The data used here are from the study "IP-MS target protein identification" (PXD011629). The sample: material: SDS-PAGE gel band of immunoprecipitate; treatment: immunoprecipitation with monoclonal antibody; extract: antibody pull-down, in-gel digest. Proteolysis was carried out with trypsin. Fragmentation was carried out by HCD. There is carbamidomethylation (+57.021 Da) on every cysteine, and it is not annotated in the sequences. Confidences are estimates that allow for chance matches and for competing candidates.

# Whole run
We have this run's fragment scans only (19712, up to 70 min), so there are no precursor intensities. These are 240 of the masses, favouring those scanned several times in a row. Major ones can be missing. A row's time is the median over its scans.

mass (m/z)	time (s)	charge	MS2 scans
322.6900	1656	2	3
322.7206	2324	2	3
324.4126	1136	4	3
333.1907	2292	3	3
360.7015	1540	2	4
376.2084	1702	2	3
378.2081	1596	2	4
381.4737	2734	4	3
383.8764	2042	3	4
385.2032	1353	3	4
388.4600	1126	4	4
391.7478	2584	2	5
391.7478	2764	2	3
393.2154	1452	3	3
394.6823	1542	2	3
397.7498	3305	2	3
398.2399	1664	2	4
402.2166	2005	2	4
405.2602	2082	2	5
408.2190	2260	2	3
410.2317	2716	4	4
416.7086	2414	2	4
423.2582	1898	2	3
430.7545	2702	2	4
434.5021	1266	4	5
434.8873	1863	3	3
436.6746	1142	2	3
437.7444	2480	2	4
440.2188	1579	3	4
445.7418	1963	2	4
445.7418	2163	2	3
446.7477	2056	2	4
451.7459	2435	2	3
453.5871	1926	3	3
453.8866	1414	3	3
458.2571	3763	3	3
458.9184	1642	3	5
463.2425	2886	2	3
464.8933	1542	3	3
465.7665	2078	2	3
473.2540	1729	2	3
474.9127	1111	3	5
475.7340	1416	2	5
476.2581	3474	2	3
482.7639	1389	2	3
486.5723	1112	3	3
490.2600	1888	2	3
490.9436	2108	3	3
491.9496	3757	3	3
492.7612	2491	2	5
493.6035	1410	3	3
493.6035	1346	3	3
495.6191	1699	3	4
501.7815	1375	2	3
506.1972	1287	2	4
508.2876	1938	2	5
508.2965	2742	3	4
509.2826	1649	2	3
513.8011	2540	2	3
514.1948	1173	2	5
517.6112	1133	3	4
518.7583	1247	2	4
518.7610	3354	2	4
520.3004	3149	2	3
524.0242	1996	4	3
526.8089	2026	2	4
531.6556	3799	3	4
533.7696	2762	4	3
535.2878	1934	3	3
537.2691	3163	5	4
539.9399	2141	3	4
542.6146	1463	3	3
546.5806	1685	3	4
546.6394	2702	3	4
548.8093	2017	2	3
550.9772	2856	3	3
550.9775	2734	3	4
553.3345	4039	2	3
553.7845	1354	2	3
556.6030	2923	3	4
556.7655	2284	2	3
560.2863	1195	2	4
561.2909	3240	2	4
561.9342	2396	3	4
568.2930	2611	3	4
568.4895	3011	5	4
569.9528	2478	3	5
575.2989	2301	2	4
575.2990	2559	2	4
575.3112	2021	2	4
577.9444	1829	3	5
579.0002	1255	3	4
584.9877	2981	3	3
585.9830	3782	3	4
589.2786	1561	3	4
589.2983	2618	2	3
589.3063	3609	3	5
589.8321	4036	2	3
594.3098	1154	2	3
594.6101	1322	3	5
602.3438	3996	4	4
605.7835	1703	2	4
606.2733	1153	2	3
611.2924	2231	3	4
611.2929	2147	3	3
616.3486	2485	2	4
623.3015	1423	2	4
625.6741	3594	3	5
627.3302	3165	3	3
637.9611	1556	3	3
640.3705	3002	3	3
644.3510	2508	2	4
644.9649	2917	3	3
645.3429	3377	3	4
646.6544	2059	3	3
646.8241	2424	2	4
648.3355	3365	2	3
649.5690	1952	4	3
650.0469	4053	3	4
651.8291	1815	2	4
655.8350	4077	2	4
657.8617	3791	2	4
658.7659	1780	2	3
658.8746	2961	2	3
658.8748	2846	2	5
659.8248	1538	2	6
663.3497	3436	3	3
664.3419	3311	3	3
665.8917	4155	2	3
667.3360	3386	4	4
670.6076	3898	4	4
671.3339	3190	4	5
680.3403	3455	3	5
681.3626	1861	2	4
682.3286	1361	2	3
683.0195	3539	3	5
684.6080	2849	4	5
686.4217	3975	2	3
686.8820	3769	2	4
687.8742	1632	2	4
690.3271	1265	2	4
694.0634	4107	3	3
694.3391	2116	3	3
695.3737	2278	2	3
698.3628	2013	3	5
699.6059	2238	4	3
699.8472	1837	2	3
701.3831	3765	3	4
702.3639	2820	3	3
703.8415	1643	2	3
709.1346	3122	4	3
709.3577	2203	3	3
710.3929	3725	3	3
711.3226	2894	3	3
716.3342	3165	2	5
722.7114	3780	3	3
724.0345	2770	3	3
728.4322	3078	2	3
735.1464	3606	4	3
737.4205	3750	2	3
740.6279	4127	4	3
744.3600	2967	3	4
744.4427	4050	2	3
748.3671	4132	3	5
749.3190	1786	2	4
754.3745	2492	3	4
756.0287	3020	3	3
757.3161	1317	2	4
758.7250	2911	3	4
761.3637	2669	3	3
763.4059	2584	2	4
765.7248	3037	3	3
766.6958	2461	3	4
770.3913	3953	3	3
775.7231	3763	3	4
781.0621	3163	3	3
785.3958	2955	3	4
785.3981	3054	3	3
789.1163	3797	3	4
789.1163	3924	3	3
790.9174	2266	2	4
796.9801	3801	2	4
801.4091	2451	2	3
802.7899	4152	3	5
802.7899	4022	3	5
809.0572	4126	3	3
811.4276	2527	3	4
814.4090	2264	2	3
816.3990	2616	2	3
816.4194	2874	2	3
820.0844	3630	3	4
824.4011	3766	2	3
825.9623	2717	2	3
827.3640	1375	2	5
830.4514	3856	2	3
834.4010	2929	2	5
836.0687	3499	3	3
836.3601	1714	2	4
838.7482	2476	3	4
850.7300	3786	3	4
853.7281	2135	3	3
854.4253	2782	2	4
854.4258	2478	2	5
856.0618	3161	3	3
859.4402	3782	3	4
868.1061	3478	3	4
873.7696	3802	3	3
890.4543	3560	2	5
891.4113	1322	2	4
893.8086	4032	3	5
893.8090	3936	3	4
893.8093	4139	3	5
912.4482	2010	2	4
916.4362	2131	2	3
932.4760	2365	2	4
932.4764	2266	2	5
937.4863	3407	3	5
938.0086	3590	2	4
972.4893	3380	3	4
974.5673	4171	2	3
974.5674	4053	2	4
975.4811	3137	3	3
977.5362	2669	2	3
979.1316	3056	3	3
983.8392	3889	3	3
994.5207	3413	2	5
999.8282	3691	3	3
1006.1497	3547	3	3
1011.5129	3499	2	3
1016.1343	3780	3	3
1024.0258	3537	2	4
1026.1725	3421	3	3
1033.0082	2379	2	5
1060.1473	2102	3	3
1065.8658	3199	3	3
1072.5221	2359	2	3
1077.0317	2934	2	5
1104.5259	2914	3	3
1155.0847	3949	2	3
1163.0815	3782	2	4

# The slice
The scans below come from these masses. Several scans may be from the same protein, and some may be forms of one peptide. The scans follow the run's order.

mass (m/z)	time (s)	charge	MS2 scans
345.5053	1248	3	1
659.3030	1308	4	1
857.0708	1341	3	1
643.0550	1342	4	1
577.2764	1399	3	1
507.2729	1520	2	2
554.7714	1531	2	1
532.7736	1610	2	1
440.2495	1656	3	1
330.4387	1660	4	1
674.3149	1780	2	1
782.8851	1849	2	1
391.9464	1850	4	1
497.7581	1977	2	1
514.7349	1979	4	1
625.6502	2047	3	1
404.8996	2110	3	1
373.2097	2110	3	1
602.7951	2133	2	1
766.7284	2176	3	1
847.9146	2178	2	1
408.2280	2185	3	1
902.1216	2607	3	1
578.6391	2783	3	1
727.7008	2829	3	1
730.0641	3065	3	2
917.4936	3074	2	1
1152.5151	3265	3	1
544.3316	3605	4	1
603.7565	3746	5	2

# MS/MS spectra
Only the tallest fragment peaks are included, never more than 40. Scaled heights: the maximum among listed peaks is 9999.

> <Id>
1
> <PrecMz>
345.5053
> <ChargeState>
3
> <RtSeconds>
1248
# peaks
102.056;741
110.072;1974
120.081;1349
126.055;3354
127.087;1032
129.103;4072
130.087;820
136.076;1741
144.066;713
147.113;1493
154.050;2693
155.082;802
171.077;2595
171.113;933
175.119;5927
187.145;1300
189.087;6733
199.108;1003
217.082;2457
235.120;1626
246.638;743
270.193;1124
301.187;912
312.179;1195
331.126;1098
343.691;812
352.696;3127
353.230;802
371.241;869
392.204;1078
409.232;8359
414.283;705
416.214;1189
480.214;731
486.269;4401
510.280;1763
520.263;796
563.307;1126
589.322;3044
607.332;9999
Possible identities:
- SEGGPPTPHR: very high
Assignments:
  102.06 imm(E)
  110.07 imm(H)
  127.09 internal GP-CO
  155.08 internal GP
  171.11 internal PT-CO
  175.12 y1
  189.09 a2
  199.11 internal PT
  217.08 b2
  235.12 internal PH
  246.64 y4-H2O²⁺
  312.18 y2
  331.13 b4
  343.69 y6-H2O²⁺
  352.70 y6²⁺
  392.20 y3-NH3
  409.23 y3
  510.28 y4
  589.32 y5-H2O
  607.33 y5

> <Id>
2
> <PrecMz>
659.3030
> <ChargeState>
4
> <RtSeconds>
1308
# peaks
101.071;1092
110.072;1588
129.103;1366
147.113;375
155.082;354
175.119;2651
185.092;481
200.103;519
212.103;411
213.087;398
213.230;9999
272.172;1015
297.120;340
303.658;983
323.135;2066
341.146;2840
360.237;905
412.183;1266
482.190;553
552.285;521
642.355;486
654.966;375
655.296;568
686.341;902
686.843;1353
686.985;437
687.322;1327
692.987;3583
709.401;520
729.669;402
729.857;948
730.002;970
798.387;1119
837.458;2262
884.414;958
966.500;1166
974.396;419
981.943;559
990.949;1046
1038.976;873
Possible identities:
- ETQAQPPDGDHSPGNHEQSYVGKR: very high
Assignments:
  101.07 imm(Q)
  110.07 imm(H)
  155.08 internal PG
  175.12 y1
  185.09 internal SP
  200.10 internal QA
  213.09 b2-H2O
  341.15 b3-H2O
  360.24 y3
  412.18 b4-H2O
  482.19 internal PPDGD
  552.29 y9²⁺
  686.34 y12²⁺
  686.84 y12²⁺ isotope
  692.99 y19³⁺
  709.40 y6
  729.86 y13²⁺
  798.39 y14²⁺
  837.46 y7
  884.41 y16²⁺
  966.50 y8
  981.94 y18-NH3²⁺
  1038.98 y19²⁺

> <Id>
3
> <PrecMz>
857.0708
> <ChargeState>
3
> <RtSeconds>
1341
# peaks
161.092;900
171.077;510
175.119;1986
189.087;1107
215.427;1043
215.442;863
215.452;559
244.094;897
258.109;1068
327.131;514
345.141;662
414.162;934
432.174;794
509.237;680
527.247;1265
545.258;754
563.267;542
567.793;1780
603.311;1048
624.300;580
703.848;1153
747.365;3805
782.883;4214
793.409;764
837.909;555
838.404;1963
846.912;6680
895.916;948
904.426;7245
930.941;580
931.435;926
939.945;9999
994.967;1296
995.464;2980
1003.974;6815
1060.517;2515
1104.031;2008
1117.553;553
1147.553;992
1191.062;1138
Possible identities:
- TSSSSLQADQASSNAPGPRPSSGSHR: very high
Assignments:
  161.09 a2
  171.08 b2-H2O
  175.12 y1
  189.09 b2
  244.09 internal DQ
  258.11 b3-H2O
  345.14 b4-H2O
  432.17 b5-H2O
  545.26 b6-H2O
  563.27 b6
  567.79 y11²⁺
  603.31 y12²⁺
  703.85 y14²⁺
  747.37 y15²⁺
  782.88 y16²⁺
  837.91 y17-H2O²⁺
  838.40 y17-NH3²⁺
  846.91 y17²⁺
  895.92 y18-NH3²⁺
  904.43 y18²⁺
  930.94 y19-H2O²⁺
  931.44 y19-NH3²⁺
  939.95 y19²⁺
  994.97 y20-H2O²⁺
  995.46 y20-NH3²⁺
  1003.97 y20²⁺
  1060.52 y21²⁺
  1104.03 y22²⁺
  1117.55 y11-NH3
  1147.55 y23²⁺
  1191.06 y24²⁺

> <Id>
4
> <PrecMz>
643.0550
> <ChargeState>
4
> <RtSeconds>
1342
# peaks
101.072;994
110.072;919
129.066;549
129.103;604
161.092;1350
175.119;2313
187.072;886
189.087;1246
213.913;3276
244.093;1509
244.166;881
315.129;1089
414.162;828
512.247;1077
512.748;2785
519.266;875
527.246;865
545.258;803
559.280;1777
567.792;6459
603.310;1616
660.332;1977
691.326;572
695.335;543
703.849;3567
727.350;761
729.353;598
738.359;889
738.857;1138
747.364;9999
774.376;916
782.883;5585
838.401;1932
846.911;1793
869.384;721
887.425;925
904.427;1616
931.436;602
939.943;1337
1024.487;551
Same neutral mass as scan 3, at another charge and at about the same time. The peaks in common include scan 3's y11²⁺, y12²⁺, y14²⁺, y15²⁺, y16²⁺, y17²⁺, y18²⁺ and y19²⁺.
Possible identities:
- TSSSSLQADQASSNAPGPRPSSGSHR: very high
Assignments:
  101.07 imm(Q)
  110.07 imm(H)
  161.09 a2
  175.12 y1
  187.07 internal AD
  189.09 b2
  244.09 internal DQ
  315.13 internal QAD
  519.27 y10²⁺
  545.26 b6-H2O
  559.28 y11-NH3²⁺
  567.79 y11²⁺
  603.31 y12²⁺
  660.33 y13²⁺
  691.33 b7
  695.34 y14-NH3²⁺
  703.85 y14²⁺
  727.35 y7
  738.36 y15-H2O²⁺
  738.86 y15-NH3²⁺
  747.36 y15²⁺
  774.38 y16-NH3²⁺
  782.88 y16²⁺
  838.40 y17-NH3²⁺
  846.91 y17²⁺
  904.43 y18²⁺
  931.44 y19-NH3²⁺
  939.94 y19²⁺

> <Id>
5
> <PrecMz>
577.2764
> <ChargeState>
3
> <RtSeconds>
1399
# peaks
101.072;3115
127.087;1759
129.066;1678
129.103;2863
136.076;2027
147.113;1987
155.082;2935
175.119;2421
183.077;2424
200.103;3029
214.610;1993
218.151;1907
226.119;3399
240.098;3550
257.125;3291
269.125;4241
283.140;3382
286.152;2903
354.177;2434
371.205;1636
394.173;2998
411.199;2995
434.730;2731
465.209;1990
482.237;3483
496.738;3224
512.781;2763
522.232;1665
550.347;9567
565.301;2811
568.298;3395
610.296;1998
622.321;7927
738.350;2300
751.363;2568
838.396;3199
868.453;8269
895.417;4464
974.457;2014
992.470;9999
Possible identities:
- AQGPQQQPGSEGPSYAK: very high
Assignments:
  101.07 imm(Q)
  127.09 internal GP-CO
  129.10 y1-H2O
  136.08 imm(Y)
  147.11 y1
  155.08 internal GP
  183.08 b2-NH3
  200.10 b2
  218.15 y2
  226.12 internal PQ
  240.10 b3-NH3
  257.13 b3
  283.14 internal QGP
  354.18 b4
  411.20 internal QGPQ
  465.21 b5-NH3
  482.24 b5
  496.74 y10²⁺
  565.30 y5
  610.30 b6
  622.32 y6
  738.35 b7
  751.36 y7
  838.40 y8
  895.42 y9
  974.46 y10-H2O
  992.47 y10

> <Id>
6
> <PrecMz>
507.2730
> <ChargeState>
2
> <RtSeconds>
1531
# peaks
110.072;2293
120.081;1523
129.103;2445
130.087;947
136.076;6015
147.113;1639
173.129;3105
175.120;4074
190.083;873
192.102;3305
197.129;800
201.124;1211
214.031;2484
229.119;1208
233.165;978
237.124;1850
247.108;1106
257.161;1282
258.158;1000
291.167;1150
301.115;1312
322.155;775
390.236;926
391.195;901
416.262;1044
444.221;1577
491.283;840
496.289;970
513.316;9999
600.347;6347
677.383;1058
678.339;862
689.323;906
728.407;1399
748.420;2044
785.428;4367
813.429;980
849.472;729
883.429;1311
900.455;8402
Possible identities:
- LN[+0.9840]GQSPGLAR: very high
Assignments:
  175.12 y1
  201.12 a2
  229.12 b2
  257.16 y5²⁺
  301.12 internal N[+0.9840]GQ
  416.26 y4
  496.29 y5-NH3
  513.32 y5
  600.35 y6
  728.41 y7
  785.43 y8
  883.43 y9-NH3
  900.46 y9

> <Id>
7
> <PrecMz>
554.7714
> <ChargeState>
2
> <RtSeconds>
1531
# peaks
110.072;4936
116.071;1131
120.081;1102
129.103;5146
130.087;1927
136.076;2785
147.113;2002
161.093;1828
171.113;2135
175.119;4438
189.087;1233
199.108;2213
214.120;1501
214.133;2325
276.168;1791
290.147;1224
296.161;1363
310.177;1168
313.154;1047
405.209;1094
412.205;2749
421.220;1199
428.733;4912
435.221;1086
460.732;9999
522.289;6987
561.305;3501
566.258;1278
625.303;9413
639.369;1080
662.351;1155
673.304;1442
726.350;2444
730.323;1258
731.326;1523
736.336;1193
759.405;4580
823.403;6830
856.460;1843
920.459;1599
Possible identities:
- TSPPTPAM[+15.9949]YK: very high
Assignments:
  129.10 y1-H2O
  130.09 y1-NH3
  136.08 imm(Y)
  147.11 y1
  161.09 a2
  171.11 internal PT-CO
  189.09 b2
  199.11 internal PT
  296.16 internal PPT
  310.18 y2
  313.15 y5²⁺
  412.21 y7²⁺
  428.73 y8-CH4SO²⁺
  460.73 y8²⁺
  561.31 y5-CH4SO
  625.30 y5
  662.35 y6-CH4SO
  726.35 y6
  759.41 y7-CH4SO
  823.40 y7
  856.46 y8-CH4SO
  920.46 y8

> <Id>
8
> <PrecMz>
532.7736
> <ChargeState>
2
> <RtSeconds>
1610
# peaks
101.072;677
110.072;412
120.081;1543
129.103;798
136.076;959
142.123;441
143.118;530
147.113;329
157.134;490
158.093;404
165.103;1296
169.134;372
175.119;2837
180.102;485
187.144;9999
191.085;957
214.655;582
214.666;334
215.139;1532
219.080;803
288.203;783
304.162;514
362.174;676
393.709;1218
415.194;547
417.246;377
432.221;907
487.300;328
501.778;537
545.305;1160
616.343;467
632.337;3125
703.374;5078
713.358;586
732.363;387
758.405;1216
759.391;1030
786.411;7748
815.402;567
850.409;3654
Possible identities:
- TIM[+15.9949]ASIQER: very high
Assignments:
  101.07 imm(Q)
  158.09 y1-NH3
  175.12 y1
  187.14 a2
  191.09 internal M[+15.9949]A-CO
  215.14 b2
  219.08 internal M[+15.9949]A
  304.16 y2
  362.17 b3
  432.22 y3
  545.31 y4
  632.34 y5
  703.37 y6
  786.41 y7-CH4SO
  850.41 y7

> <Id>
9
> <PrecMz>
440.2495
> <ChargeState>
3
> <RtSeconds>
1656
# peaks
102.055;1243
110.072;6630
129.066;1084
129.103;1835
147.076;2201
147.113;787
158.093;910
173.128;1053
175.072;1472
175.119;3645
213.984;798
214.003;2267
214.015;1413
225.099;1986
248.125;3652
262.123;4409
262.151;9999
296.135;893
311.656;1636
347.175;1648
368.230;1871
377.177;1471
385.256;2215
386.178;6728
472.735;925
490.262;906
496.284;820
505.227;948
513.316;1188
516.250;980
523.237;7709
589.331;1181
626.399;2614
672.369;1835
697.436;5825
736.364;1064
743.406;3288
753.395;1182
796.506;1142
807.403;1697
Possible identities:
- RGGDHVALQPLR: very high
Assignments:
  110.07 imm(H)
  158.09 y1-NH3
  175.12 y1
  262.12 b5²⁺
  311.66 b6²⁺
  347.18 b7²⁺
  368.23 y3-NH3
  385.26 y3
  386.18 b4
  496.28 y4-NH3
  505.23 b5-H2O
  513.32 y4
  523.24 b5
  626.40 y5
  697.44 y6
  796.51 y7
Likely co-fragmented peptide: SSLSHAM[+15.9949]VIDSR (3+), giving b2 175.07, y2 262.15, y3 377.18, y4 490.26, y5 589.33, y6 736.36, y7 807.40

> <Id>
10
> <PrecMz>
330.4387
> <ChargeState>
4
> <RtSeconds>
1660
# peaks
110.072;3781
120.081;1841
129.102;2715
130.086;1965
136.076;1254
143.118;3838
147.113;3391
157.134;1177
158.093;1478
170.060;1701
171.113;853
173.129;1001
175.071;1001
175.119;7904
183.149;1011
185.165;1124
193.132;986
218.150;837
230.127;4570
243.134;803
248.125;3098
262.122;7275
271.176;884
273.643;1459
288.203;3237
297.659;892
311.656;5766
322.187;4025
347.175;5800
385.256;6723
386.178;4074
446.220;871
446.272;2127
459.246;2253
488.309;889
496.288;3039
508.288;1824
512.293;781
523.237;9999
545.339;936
Same neutral mass as scan 9, in a different charge state and at about the same time. Recurring here: that scan's b4, b5, b5²⁺, b6²⁺, b7²⁺, y1 and y3.
Possible identities:
- RGGDHVALQPLR: very high
Assignments:
  110.07 imm(H)
  143.12 internal VA-CO
  158.09 y1-NH3
  171.11 internal VA
  175.12 y1
  193.13 y3²⁺
  262.12 b5²⁺
  271.18 y2-NH3
  288.20 y2
  311.66 b6²⁺
  347.18 b7²⁺
  385.26 y3
  386.18 b4
  496.29 y4-NH3
  523.24 b5

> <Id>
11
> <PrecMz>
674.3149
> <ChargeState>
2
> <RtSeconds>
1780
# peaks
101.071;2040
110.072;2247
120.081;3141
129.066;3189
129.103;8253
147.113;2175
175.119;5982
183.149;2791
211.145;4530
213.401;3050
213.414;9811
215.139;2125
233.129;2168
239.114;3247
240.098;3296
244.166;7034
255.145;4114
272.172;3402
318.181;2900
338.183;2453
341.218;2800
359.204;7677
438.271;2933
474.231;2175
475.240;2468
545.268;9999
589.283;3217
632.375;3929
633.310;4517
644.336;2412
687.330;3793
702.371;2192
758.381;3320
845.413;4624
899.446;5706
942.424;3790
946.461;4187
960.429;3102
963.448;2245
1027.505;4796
Possible identities:
- QQQGGM[+15.9949]INWNR: very high
Assignments:
  101.07 a1
  175.12 y1
  239.11 b2-H2O
  240.10 b2-NH3
  475.24 y3
  589.28 y4
  702.37 y5
  899.45 y8-CH4SO
  963.45 y8
  1027.51 y9-CH4SO

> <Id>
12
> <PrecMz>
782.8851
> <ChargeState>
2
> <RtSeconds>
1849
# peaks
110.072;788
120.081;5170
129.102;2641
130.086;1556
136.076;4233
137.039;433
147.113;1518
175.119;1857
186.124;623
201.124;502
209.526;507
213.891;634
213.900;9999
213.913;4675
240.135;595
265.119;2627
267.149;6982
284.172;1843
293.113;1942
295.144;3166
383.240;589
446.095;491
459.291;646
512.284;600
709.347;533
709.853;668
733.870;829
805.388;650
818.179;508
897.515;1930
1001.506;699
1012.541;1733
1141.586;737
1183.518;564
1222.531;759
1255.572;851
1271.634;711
Possible identities:
- FFEEDGSLKEVHK: very high
Assignments:
  110.07 imm(H)
  120.08 imm(F)
  129.10 y1-H2O
  130.09 y1-NH3
  147.11 y1
  201.12 internal SL
  267.15 a2
  284.17 y2
  295.14 b2
  383.24 y3
  512.28 y4
  709.35 y12²⁺
  709.85 y12²⁺ isotope
  897.52 y8
  1012.54 y9
  1141.59 y10

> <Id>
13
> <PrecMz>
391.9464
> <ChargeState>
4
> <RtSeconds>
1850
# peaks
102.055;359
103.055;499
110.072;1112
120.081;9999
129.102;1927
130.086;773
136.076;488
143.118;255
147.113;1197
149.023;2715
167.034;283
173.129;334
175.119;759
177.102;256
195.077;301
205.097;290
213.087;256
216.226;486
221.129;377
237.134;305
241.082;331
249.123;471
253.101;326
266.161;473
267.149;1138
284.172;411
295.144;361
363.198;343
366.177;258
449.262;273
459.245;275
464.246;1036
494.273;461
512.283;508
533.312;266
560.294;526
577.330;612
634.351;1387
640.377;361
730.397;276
The same neutral mass as scan 12, at another charge and at about the same time. Recurring here: scan 12's b2, y1, y2 and y4.
Possible identities:
- FFEEDGSLKEVHK: very high
Assignments:
  102.06 imm(E)
  110.07 imm(H)
  120.08 imm(F)
  129.10 y1-H2O
  130.09 y1-NH3
  147.11 y1
  237.13 internal VH
  266.16 y2-H2O
  267.15 a2
  284.17 y2
  295.14 b2
  366.18 internal EVH
  449.26 y8²⁺
  494.27 y4-H2O
  512.28 y4
  640.38 y5

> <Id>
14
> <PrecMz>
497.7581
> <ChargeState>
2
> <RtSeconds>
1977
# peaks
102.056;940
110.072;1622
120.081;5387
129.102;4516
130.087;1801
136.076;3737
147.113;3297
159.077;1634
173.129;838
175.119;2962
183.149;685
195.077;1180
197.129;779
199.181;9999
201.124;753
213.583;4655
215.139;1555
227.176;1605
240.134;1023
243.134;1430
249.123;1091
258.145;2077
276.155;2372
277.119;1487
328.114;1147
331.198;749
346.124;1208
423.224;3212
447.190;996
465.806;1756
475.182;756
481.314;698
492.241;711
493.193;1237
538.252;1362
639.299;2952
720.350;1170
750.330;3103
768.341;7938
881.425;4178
Possible identities:
- IIETDFEK: very high
Assignments:
  102.06 imm(E)
  120.08 imm(F)
  129.10 y1-H2O
  130.09 y1-NH3
  147.11 y1
  199.18 a2
  215.14 internal IE-CO
  227.18 b2
  243.13 internal IE
  249.12 internal FE-CO
  258.15 y2-H2O
  276.16 y2
  277.12 internal FE
  328.11 internal ETD-H2O
  346.12 internal ETD
  423.22 y3
  493.19 internal ETDF
  538.25 y4
  639.30 y5
  750.33 y6-H2O
  768.34 y6
  881.43 y7

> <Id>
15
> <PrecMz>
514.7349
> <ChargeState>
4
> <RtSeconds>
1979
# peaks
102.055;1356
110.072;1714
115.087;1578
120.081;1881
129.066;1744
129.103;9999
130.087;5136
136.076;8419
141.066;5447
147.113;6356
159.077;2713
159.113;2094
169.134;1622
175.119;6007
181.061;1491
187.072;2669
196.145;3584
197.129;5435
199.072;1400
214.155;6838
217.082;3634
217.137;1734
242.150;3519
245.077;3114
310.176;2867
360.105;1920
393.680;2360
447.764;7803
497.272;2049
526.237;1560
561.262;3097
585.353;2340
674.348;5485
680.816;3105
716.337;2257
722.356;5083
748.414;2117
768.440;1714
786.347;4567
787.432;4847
Possible identities:
- ADEDEDKEDDFRAPLYK: high
Assignments:
  102.06 imm(E)
  120.08 imm(F)
  129.10 y1-H2O
  130.09 y1-NH3
  136.08 imm(Y)
  147.11 y1
  159.08 a2
  187.07 b2
  310.18 y2
  360.11 internal DED
  447.76 y7²⁺
Likely co-fragmented peptide: AAVLLEQER (2+), giving y1 175.12, b3 242.15, y4 561.26, y5 674.35, y6 787.43

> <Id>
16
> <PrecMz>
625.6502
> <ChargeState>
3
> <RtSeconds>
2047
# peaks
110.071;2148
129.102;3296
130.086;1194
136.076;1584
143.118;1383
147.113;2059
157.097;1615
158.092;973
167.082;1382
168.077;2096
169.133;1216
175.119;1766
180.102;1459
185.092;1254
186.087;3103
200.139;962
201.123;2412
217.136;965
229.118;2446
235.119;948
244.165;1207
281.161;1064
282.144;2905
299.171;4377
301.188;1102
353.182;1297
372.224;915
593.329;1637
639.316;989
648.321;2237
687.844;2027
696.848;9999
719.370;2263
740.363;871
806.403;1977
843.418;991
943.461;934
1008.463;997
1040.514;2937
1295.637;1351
Possible identities:
- QGLPSPPGTPHSPSYAGPK: very high
Assignments:
  110.07 imm(H)
  129.10 y1-H2O
  130.09 y1-NH3
  136.08 imm(Y)
  147.11 y1
  157.10 internal PS-CO
  158.09 a2
  167.08 internal PS-H2O
  168.08 b2-H2O
  185.09 internal PS
  186.09 b2
  235.12 internal PH
  244.17 y2
  281.16 b3-H2O
  282.14 b3-NH3
  299.17 b3
  301.19 y3
  353.18 internal PPGT
  372.22 y4
  639.32 y13-H2O²⁺
  648.32 y13²⁺
  687.84 y14-H2O²⁺
  696.85 y14²⁺
  719.37 y7
  740.36 y15²⁺
  806.40 y8
  943.46 y9
  1040.51 y10
  1295.64 y13

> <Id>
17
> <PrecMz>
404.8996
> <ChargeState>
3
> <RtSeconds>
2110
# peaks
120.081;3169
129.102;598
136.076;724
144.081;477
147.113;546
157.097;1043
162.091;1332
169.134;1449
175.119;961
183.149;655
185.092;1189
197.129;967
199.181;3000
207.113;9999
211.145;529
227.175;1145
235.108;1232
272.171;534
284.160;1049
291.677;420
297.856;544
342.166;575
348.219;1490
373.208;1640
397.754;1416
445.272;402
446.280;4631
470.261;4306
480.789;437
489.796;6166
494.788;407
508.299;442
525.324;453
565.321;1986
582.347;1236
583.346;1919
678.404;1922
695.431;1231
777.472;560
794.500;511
Possible identities:
- SFSPVLGPRPR: very high
Assignments:
  120.08 imm(F)
  157.10 internal SP-CO
  169.13 internal PV-CO
  175.12 y1
  185.09 internal SP
  197.13 internal PV
  207.11 a2
  235.11 b2
  272.17 y2
  284.16 internal SPV
  291.68 y5²⁺
  297.86 y8³⁺
  348.22 y6²⁺
  397.75 y7²⁺
  446.28 y8²⁺
  480.79 y9-H2O²⁺
  489.80 y9²⁺
  508.30 y4-NH3
  525.32 y4
  565.32 y5-NH3
  582.35 y5
  678.40 y6-NH3
  695.43 y6
  777.47 y7-NH3
  794.50 y7

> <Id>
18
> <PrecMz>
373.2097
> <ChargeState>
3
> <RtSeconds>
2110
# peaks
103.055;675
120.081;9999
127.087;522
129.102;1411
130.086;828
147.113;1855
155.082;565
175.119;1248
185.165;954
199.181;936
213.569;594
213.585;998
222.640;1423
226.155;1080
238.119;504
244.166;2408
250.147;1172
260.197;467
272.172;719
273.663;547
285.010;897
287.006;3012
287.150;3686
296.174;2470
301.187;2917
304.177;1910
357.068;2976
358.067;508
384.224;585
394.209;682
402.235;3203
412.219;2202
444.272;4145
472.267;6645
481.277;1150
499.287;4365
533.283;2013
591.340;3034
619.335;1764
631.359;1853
Possible identities:
- FRPAFPTGPK: very high
Assignments:
  120.08 imm(F)
  127.09 internal GP-CO
  129.10 y1-H2O
  130.09 y1-NH3
  147.11 y1
  155.08 internal GP
  226.16 y2-H2O
  244.17 y2
  250.15 y5²⁺
  287.15 b2-NH3
  301.19 y3
  304.18 b2
  384.22 y4-H2O
  402.24 y4
  444.27 a4
  472.27 b4
  481.28 y5-H2O
  499.29 y5
  591.34 a5
  619.34 b5

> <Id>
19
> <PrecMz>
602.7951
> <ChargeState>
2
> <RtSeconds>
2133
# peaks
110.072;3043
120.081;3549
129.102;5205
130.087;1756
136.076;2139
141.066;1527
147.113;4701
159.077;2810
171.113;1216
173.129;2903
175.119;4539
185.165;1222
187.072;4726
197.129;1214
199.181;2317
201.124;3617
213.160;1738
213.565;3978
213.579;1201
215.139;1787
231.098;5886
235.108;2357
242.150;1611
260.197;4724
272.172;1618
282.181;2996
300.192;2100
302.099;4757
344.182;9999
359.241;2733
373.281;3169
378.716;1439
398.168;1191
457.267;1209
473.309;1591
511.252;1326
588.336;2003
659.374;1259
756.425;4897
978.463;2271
Possible identities:
- GEDFPAN[+0.9840]NIVK: high
- GEDFPANN[+0.9840]IVK: very low
Assignments for the first candidate:
  120.08 imm(F)
  129.10 y1-H2O
  130.09 y1-NH3
  147.11 y1
  159.08 a2
  187.07 b2
  302.10 b3
  378.72 y7²⁺
  398.17 internal PAN[+0.9840]N
  473.31 y4
  511.25 internal PAN[+0.9840]NI
  588.34 y5
  659.37 y6
  756.43 y7

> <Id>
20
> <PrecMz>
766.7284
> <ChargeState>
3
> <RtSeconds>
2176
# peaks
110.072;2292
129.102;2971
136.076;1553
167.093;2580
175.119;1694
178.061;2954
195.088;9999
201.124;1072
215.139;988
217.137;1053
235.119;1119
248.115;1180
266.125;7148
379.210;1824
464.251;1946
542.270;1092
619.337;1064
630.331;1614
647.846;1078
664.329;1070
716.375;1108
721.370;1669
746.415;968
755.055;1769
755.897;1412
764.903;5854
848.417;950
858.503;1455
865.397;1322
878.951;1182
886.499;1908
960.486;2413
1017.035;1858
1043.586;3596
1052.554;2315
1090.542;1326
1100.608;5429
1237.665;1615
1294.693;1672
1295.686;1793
Possible identities:
- GHALYVEPHGHGPSLSVQGLSR: very high
Assignments:
  110.07 imm(H)
  136.08 imm(Y)
  167.09 a2
  175.12 y1
  195.09 b2
  201.12 internal SL
  235.12 internal PH
  248.12 b3-H2O
  266.13 b3
  379.21 b4
  542.27 b5
  619.34 y12²⁺
  647.85 y13²⁺
  716.38 y14²⁺
  746.42 y7
  755.90 y15-H2O²⁺
  764.90 y15²⁺
  878.95 y17²⁺
  960.49 y18²⁺
  1017.04 y19²⁺
  1043.59 y10
  1052.55 y20²⁺
  1100.61 y11
  1237.67 y12
  1294.69 y13
  1295.69 y13 isotope

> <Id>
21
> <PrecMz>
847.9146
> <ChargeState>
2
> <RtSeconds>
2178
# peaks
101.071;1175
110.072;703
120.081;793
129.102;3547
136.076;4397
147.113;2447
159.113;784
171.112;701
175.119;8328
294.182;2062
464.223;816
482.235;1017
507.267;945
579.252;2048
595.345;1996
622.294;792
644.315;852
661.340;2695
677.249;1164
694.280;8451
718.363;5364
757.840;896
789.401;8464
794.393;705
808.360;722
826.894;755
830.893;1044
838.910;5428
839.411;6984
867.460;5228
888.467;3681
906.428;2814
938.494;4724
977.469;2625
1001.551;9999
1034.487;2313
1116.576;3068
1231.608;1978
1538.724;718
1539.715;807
Possible identities:
- YGSRDDLVAGPGFGGAR: very high
Assignments:
  120.08 imm(F)
  136.08 imm(Y)
  171.11 internal VA
  175.12 y1
  464.22 b4
  507.27 y5
  579.25 b5
  644.32 y7-NH3
  661.34 y7
  677.25 b6-NH3
  694.28 b6
  718.36 y8
  789.40 y9
  838.91 prec-H2O²⁺
  839.41 prec-NH3²⁺
  888.47 y10
  906.43 b8
  977.47 b9
  1001.55 y11
  1034.49 b10
  1116.58 y12
  1231.61 y13

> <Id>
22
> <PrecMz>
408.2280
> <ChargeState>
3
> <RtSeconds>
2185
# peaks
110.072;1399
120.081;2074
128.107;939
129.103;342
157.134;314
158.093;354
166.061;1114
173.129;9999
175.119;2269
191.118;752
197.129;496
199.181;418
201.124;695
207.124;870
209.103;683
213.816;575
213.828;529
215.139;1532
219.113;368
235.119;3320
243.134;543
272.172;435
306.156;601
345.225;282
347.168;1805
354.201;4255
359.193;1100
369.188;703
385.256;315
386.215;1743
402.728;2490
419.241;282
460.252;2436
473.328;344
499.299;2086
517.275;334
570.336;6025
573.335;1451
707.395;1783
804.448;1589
Possible identities:
- SIFAPHALPNR: very high
Assignments:
  110.07 imm(H)
  120.08 imm(F)
  158.09 y1-NH3
  173.13 a2
  175.12 y1
  191.12 internal FA-CO
  201.12 b2
  207.12 internal PH-CO
  209.10 internal HA
  219.11 internal FA
  235.12 internal PH
  306.16 internal APH
  354.20 y6²⁺
  369.19 y3-NH3
  386.22 y3
  402.73 y7²⁺
  419.24 internal PHAL
  499.30 y4
  570.34 y5
  707.40 y6
  804.45 y7

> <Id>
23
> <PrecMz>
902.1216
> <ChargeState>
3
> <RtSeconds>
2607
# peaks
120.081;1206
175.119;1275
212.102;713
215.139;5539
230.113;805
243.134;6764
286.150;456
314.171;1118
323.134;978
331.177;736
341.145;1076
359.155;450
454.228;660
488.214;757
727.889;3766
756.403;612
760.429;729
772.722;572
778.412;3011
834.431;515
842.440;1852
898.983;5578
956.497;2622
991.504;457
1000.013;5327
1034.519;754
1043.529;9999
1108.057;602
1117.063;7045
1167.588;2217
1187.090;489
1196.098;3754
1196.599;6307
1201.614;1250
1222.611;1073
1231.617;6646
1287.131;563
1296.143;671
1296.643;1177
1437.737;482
Possible identities:
- IEAGTFSSDLQTPRPGSAESALSVQR: very high
Assignments:
  120.08 imm(F)
  175.12 y1
  212.10 internal QT-H2O
  215.14 a2
  230.11 internal QT
  243.13 b2
  286.15 y2-NH3
  314.17 b3
  359.16 internal EAGT
  454.23 b5-H2O
  727.89 y14²⁺
  760.43 y7
  778.41 y15²⁺
  842.44 y16²⁺
  898.98 y17²⁺
  956.50 y18²⁺
  991.50 y19-NH3²⁺
  1000.01 y19²⁺
  1034.52 y20-H2O²⁺
  1043.53 y20²⁺
  1108.06 y21-H2O²⁺
  1117.06 y21²⁺
  1167.59 y22²⁺
  1187.09 y23-H2O²⁺
  1196.10 y23²⁺
  1196.60 y23²⁺ isotope
  1201.61 y12
  1222.61 y24-H2O²⁺
  1231.62 y24²⁺
  1287.13 y25-H2O²⁺
  1296.14 y25²⁺
  1296.64 y25²⁺ isotope
  1437.74 y14-NH3

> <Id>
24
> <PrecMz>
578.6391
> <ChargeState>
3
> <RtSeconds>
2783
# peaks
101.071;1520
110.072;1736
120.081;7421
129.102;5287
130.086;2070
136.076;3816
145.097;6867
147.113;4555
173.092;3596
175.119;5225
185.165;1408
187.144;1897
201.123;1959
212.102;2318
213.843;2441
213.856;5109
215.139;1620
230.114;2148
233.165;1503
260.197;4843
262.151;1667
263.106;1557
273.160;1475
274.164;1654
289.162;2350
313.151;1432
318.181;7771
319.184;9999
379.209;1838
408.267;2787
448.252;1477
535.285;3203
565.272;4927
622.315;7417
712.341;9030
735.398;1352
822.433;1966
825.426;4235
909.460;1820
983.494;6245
Possible identities:
- NPALQTSLSSLSSSVSR: very high
Assignments:
  101.07 imm(Q)
  175.12 y1
  212.10 b2
  262.15 y2
  448.25 y4
  535.29 y5
  622.32 y6
  735.40 y7
  822.43 y8
  909.46 y9
Likely co-fragmented peptide: TAGTLFGEGFR (2+), giving b2 173.09, b3 230.11, y3 379.21, y5 565.27, y6 712.34, y7 825.43, y9 983.49

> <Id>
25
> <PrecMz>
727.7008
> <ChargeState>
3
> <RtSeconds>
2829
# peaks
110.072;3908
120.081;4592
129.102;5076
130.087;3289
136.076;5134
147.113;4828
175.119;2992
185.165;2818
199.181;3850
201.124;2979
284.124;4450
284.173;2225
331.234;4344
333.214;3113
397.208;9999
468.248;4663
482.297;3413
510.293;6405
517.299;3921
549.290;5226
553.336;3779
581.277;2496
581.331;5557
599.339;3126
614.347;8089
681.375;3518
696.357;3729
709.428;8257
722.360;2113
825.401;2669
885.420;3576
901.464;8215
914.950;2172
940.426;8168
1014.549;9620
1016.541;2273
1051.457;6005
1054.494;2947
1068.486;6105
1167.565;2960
Possible identities:
- KSSVVLDDGLVQDEFSESVK: high
Assignments:
  120.08 imm(F)
  129.10 y1-H2O
  130.09 y1-NH3
  147.11 y1
  333.21 y3
  549.29 y5
  696.36 y6
  825.40 y7
  901.46 b9
  940.43 y8
  1014.55 b10
  1051.46 y9-NH3
  1068.49 y9
  1167.57 y10

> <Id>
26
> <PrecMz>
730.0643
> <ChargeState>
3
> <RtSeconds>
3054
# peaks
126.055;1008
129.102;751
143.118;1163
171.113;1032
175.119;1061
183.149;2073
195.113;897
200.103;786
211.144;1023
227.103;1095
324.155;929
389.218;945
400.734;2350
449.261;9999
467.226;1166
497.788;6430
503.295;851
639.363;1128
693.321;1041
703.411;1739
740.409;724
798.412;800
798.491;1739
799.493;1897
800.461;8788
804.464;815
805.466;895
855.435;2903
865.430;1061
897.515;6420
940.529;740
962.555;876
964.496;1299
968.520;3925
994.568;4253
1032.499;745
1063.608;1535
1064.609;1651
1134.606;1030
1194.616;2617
Possible identities:
- AVAFIHTDLPEPPPSLTVQR: very high
Assignments:
  143.12 a2
  171.11 b2
  175.12 y1
  183.15 internal LP-CO
  195.11 internal PP
  211.14 internal LP
  227.10 internal PE
  324.16 internal PEP
  389.22 b4
  400.73 y7²⁺
  449.26 y8²⁺
  467.23 internal IHTD
  497.79 y9²⁺
  503.30 y4
  639.36 b6
  703.41 y6
  740.41 b7
  800.46 y7
  855.44 b8
  897.52 y8
  940.53 a9
  968.52 b9
  994.57 y9
  1194.62 b11

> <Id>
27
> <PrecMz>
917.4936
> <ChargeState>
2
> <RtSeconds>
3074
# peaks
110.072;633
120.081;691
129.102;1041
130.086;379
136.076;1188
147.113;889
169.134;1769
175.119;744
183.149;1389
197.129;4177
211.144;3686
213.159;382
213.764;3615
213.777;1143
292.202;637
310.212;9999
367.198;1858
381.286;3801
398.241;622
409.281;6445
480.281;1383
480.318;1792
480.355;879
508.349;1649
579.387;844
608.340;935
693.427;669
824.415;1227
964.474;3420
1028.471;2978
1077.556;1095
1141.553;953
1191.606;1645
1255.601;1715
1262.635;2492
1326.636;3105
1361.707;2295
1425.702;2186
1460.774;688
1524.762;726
Possible identities:
- VPLVVANLGM[+15.9949]SEQLGYK: very high
Assignments:
  129.10 y1-H2O
  130.09 y1-NH3
  136.08 imm(Y)
  147.11 y1
  169.13 a2
  183.15 internal PL-CO
  197.13 b2
  211.14 internal PL
  213.16 internal LV
  292.20 b3-H2O
  310.21 b3
  367.20 y3
  381.29 a4
  398.24 internal VANL
  409.28 b4
  480.28 y4
  480.32 internal PLVVA
  480.36 a5
  508.35 b5
  579.39 b6
  608.34 y5
  693.43 b7
  824.42 y7
  964.47 y9-CH4SO
  1028.47 y9
  1077.56 y10-CH4SO
  1141.55 y10
  1191.61 y11-CH4SO
  1255.60 y11
  1262.64 y12-CH4SO
  1326.64 y12
  1361.71 y13-CH4SO
  1425.70 y13
  1460.77 y14-CH4SO
  1524.76 y14

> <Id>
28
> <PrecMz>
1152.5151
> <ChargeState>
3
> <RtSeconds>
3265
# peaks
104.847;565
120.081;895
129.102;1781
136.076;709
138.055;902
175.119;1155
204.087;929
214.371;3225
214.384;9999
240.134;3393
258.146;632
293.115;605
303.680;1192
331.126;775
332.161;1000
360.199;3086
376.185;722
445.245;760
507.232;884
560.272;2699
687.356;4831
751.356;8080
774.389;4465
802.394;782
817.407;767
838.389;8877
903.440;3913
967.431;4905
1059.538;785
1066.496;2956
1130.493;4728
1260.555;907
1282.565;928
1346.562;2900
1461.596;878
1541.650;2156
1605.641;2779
Possible identities:
- EKPSFIDLETFNAGSDVGSDSEYESPFM[+15.9949]GGAR: high
Assignments:
  120.08 imm(F)
  136.08 imm(Y)
  175.12 y1
  240.13 b2-H2O
  258.15 b2
  293.12 internal EY
  331.13 internal AGSD
  332.16 internal PSF
  360.20 y4
  376.19 y7²⁺
  445.25 internal PSFI
  507.23 y5
  560.27 internal PSFID
  687.36 y7-CH4SO
  751.36 y7
  774.39 y8-CH4SO
  817.41 b7
  838.39 y8
  967.43 y9
  1059.54 b9
  1066.50 y10-CH4SO
  1130.49 y10
  1282.57 y12-CH4SO
  1346.56 y12
  1461.60 y13
  1541.65 y15-CH4SO
  1605.64 y15

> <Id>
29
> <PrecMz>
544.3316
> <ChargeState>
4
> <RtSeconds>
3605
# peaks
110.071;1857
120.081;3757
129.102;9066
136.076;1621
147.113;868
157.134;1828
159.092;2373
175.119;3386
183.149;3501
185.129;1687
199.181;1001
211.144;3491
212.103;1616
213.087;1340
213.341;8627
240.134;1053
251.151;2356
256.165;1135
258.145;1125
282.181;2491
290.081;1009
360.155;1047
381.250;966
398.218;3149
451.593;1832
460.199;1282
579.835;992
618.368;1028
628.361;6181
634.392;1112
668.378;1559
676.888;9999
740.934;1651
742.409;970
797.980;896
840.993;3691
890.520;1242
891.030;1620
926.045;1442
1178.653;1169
Possible identities:
- LPLAVSLKPPFLRPELLDR: very high
Assignments:
  120.08 imm(F)
  157.13 internal LA-CO
  175.12 y1
  183.15 a2
  185.13 internal LA
  211.14 b2
  240.13 internal AVS-H2O
  258.15 internal AVS
  282.18 internal PLA
  381.25 internal PLAV
  451.59 y11³⁺
  579.84 y9²⁺
  628.36 y10²⁺
  668.38 y11-NH3²⁺
  676.89 y11²⁺
  740.93 y12²⁺
  742.41 y6
  840.99 y14²⁺
  890.52 y15²⁺
  926.05 y16²⁺

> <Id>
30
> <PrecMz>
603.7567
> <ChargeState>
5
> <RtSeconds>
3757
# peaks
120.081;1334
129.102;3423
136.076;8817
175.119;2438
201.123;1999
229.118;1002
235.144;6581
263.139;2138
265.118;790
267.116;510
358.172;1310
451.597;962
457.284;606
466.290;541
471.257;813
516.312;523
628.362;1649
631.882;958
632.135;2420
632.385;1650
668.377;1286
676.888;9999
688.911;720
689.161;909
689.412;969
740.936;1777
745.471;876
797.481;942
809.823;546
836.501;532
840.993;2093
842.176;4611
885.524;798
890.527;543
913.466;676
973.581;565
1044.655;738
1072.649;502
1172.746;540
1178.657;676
Relative to scan 29, the neutral mass is about 840.45 Da heavier. Shared peaks include scan 29's y1, y10²⁺, y11²⁺, y11³⁺, y12²⁺, y14²⁺ and y15²⁺.
Possible identities:
- YVVEPPRLPLAVSLKPPFLRPELLDR: high
Assignments:
  120.08 imm(F)
  136.08 imm(Y)
  175.12 y1
  201.12 internal SL
  229.12 internal VE
  235.14 a2
  263.14 b2
  451.60 y11³⁺
  516.31 y4
  628.36 y10²⁺
  668.38 y11-NH3²⁺
  676.89 y11²⁺
  740.94 y12²⁺
  797.48 y13²⁺
  809.82 y21³⁺
  840.99 y14²⁺
  842.18 y22³⁺
  890.53 y15²⁺
  973.58 y17-H2O²⁺

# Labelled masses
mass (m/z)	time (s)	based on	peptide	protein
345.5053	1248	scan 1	SEGGPPTPHR	ZDHHC8
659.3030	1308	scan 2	ETQAQPPDGDHSPGNHEQSYVGKR	PEX16
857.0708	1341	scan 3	TSSSSLQADQASSNAPGPRPSSGSHR	ZDHHC8
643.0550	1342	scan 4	TSSSSLQADQASSNAPGPRPSSGSHR	ZDHHC8
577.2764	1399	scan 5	AQGPQQQPGSEGPSYAK	TIMM50
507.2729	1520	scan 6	LN[+0.9840]GQSPGLAR	ZDHHC8
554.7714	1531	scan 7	TSPPTPAM[+15.9949]YK	ZDHHC8
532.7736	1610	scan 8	TIM[+15.9949]ASIQER	ZDHHC8 (or a close relative)
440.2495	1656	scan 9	RGGDHVALQPLR	ZDHHC8
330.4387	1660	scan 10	RGGDHVALQPLR	ZDHHC8
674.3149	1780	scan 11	QQQGGM[+15.9949]INWNR	UBAC2
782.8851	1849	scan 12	FFEEDGSLKEVHK	ABRAXAS1
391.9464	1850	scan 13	FFEEDGSLKEVHK	ABRAXAS1
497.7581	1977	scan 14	IIETDFEK	SLC39A3
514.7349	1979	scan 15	ADEDEDKEDDFRAPLYK	ZDHHC8
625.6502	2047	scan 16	QGLPSPPGTPHSPSYAGPK	ZDHHC8
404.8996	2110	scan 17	SFSPVLGPRPR	ZDHHC8
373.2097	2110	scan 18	FRPAFPTGPK	ZDHHC8
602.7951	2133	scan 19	GEDFPAN[+0.9840]NIVK (site uncertain)	SSR1
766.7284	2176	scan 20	GHALYVEPHGHGPSLSVQGLSR	SLC39A3
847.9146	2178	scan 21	YGSRDDLVAGPGFGGAR	ZDHHC8
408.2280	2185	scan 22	SIFAPHALPNR	ZDHHC8
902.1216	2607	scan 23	IEAGTFSSDLQTPRPGSAESALSVQR	ZDHHC8
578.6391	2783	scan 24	NPALQTSLSSLSSSVSR	ZDHHC8
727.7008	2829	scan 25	KSSVVLDDGLVQDEFSESVK	LNPEP
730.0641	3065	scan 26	AVAFIHTDLPEPPPSLTVQR	ZDHHC8
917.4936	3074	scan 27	VPLVVANLGM[+15.9949]SEQLGYK	ABRAXAS1
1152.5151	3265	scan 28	EKPSFIDLETFNAGSDVGSDSEYESPFM[+15.9949]GGAR	SLC39A3
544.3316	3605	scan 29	LPLAVSLKPPFLRPELLDR	ZDHHC8
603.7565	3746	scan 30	YVVEPPRLPLAVSLKPPFLRPELLDR	ZDHHC8

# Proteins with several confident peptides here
- Scans 1, 3, 4, 6, 7, 8, 9, 10, 15, 16, 17, 18, 21, 22, 23, 24, 26, 29 and 30: 17 peptides of Palmitoyltransferase ZDHHC8 (ZDHHC8, Q9ULC8, Homo sapiens). These scans cover residues 76-92, 252-277, 321-366, 441-473, 524-534, 547-555, 604-637, 641-666, 671-709 and 721-730 of its 765 residues. 1 of the peptides could also come from a close relative.
- Scans 12, 13 and 27: 2 peptides of BRCA1-A complex subunit Abraxas 1 (ABRAXAS1, Q6UWZ7, Homo sapiens). These scans cover residues 164-180 and 202-214 of its 409 residues.
- Scans 14, 20 and 28: 3 peptides of Zinc transporter ZIP3 (SLC39A3, Q9BRY0, Homo sapiens). These scans cover residues 29-36 and 111-164 of its 314 residues.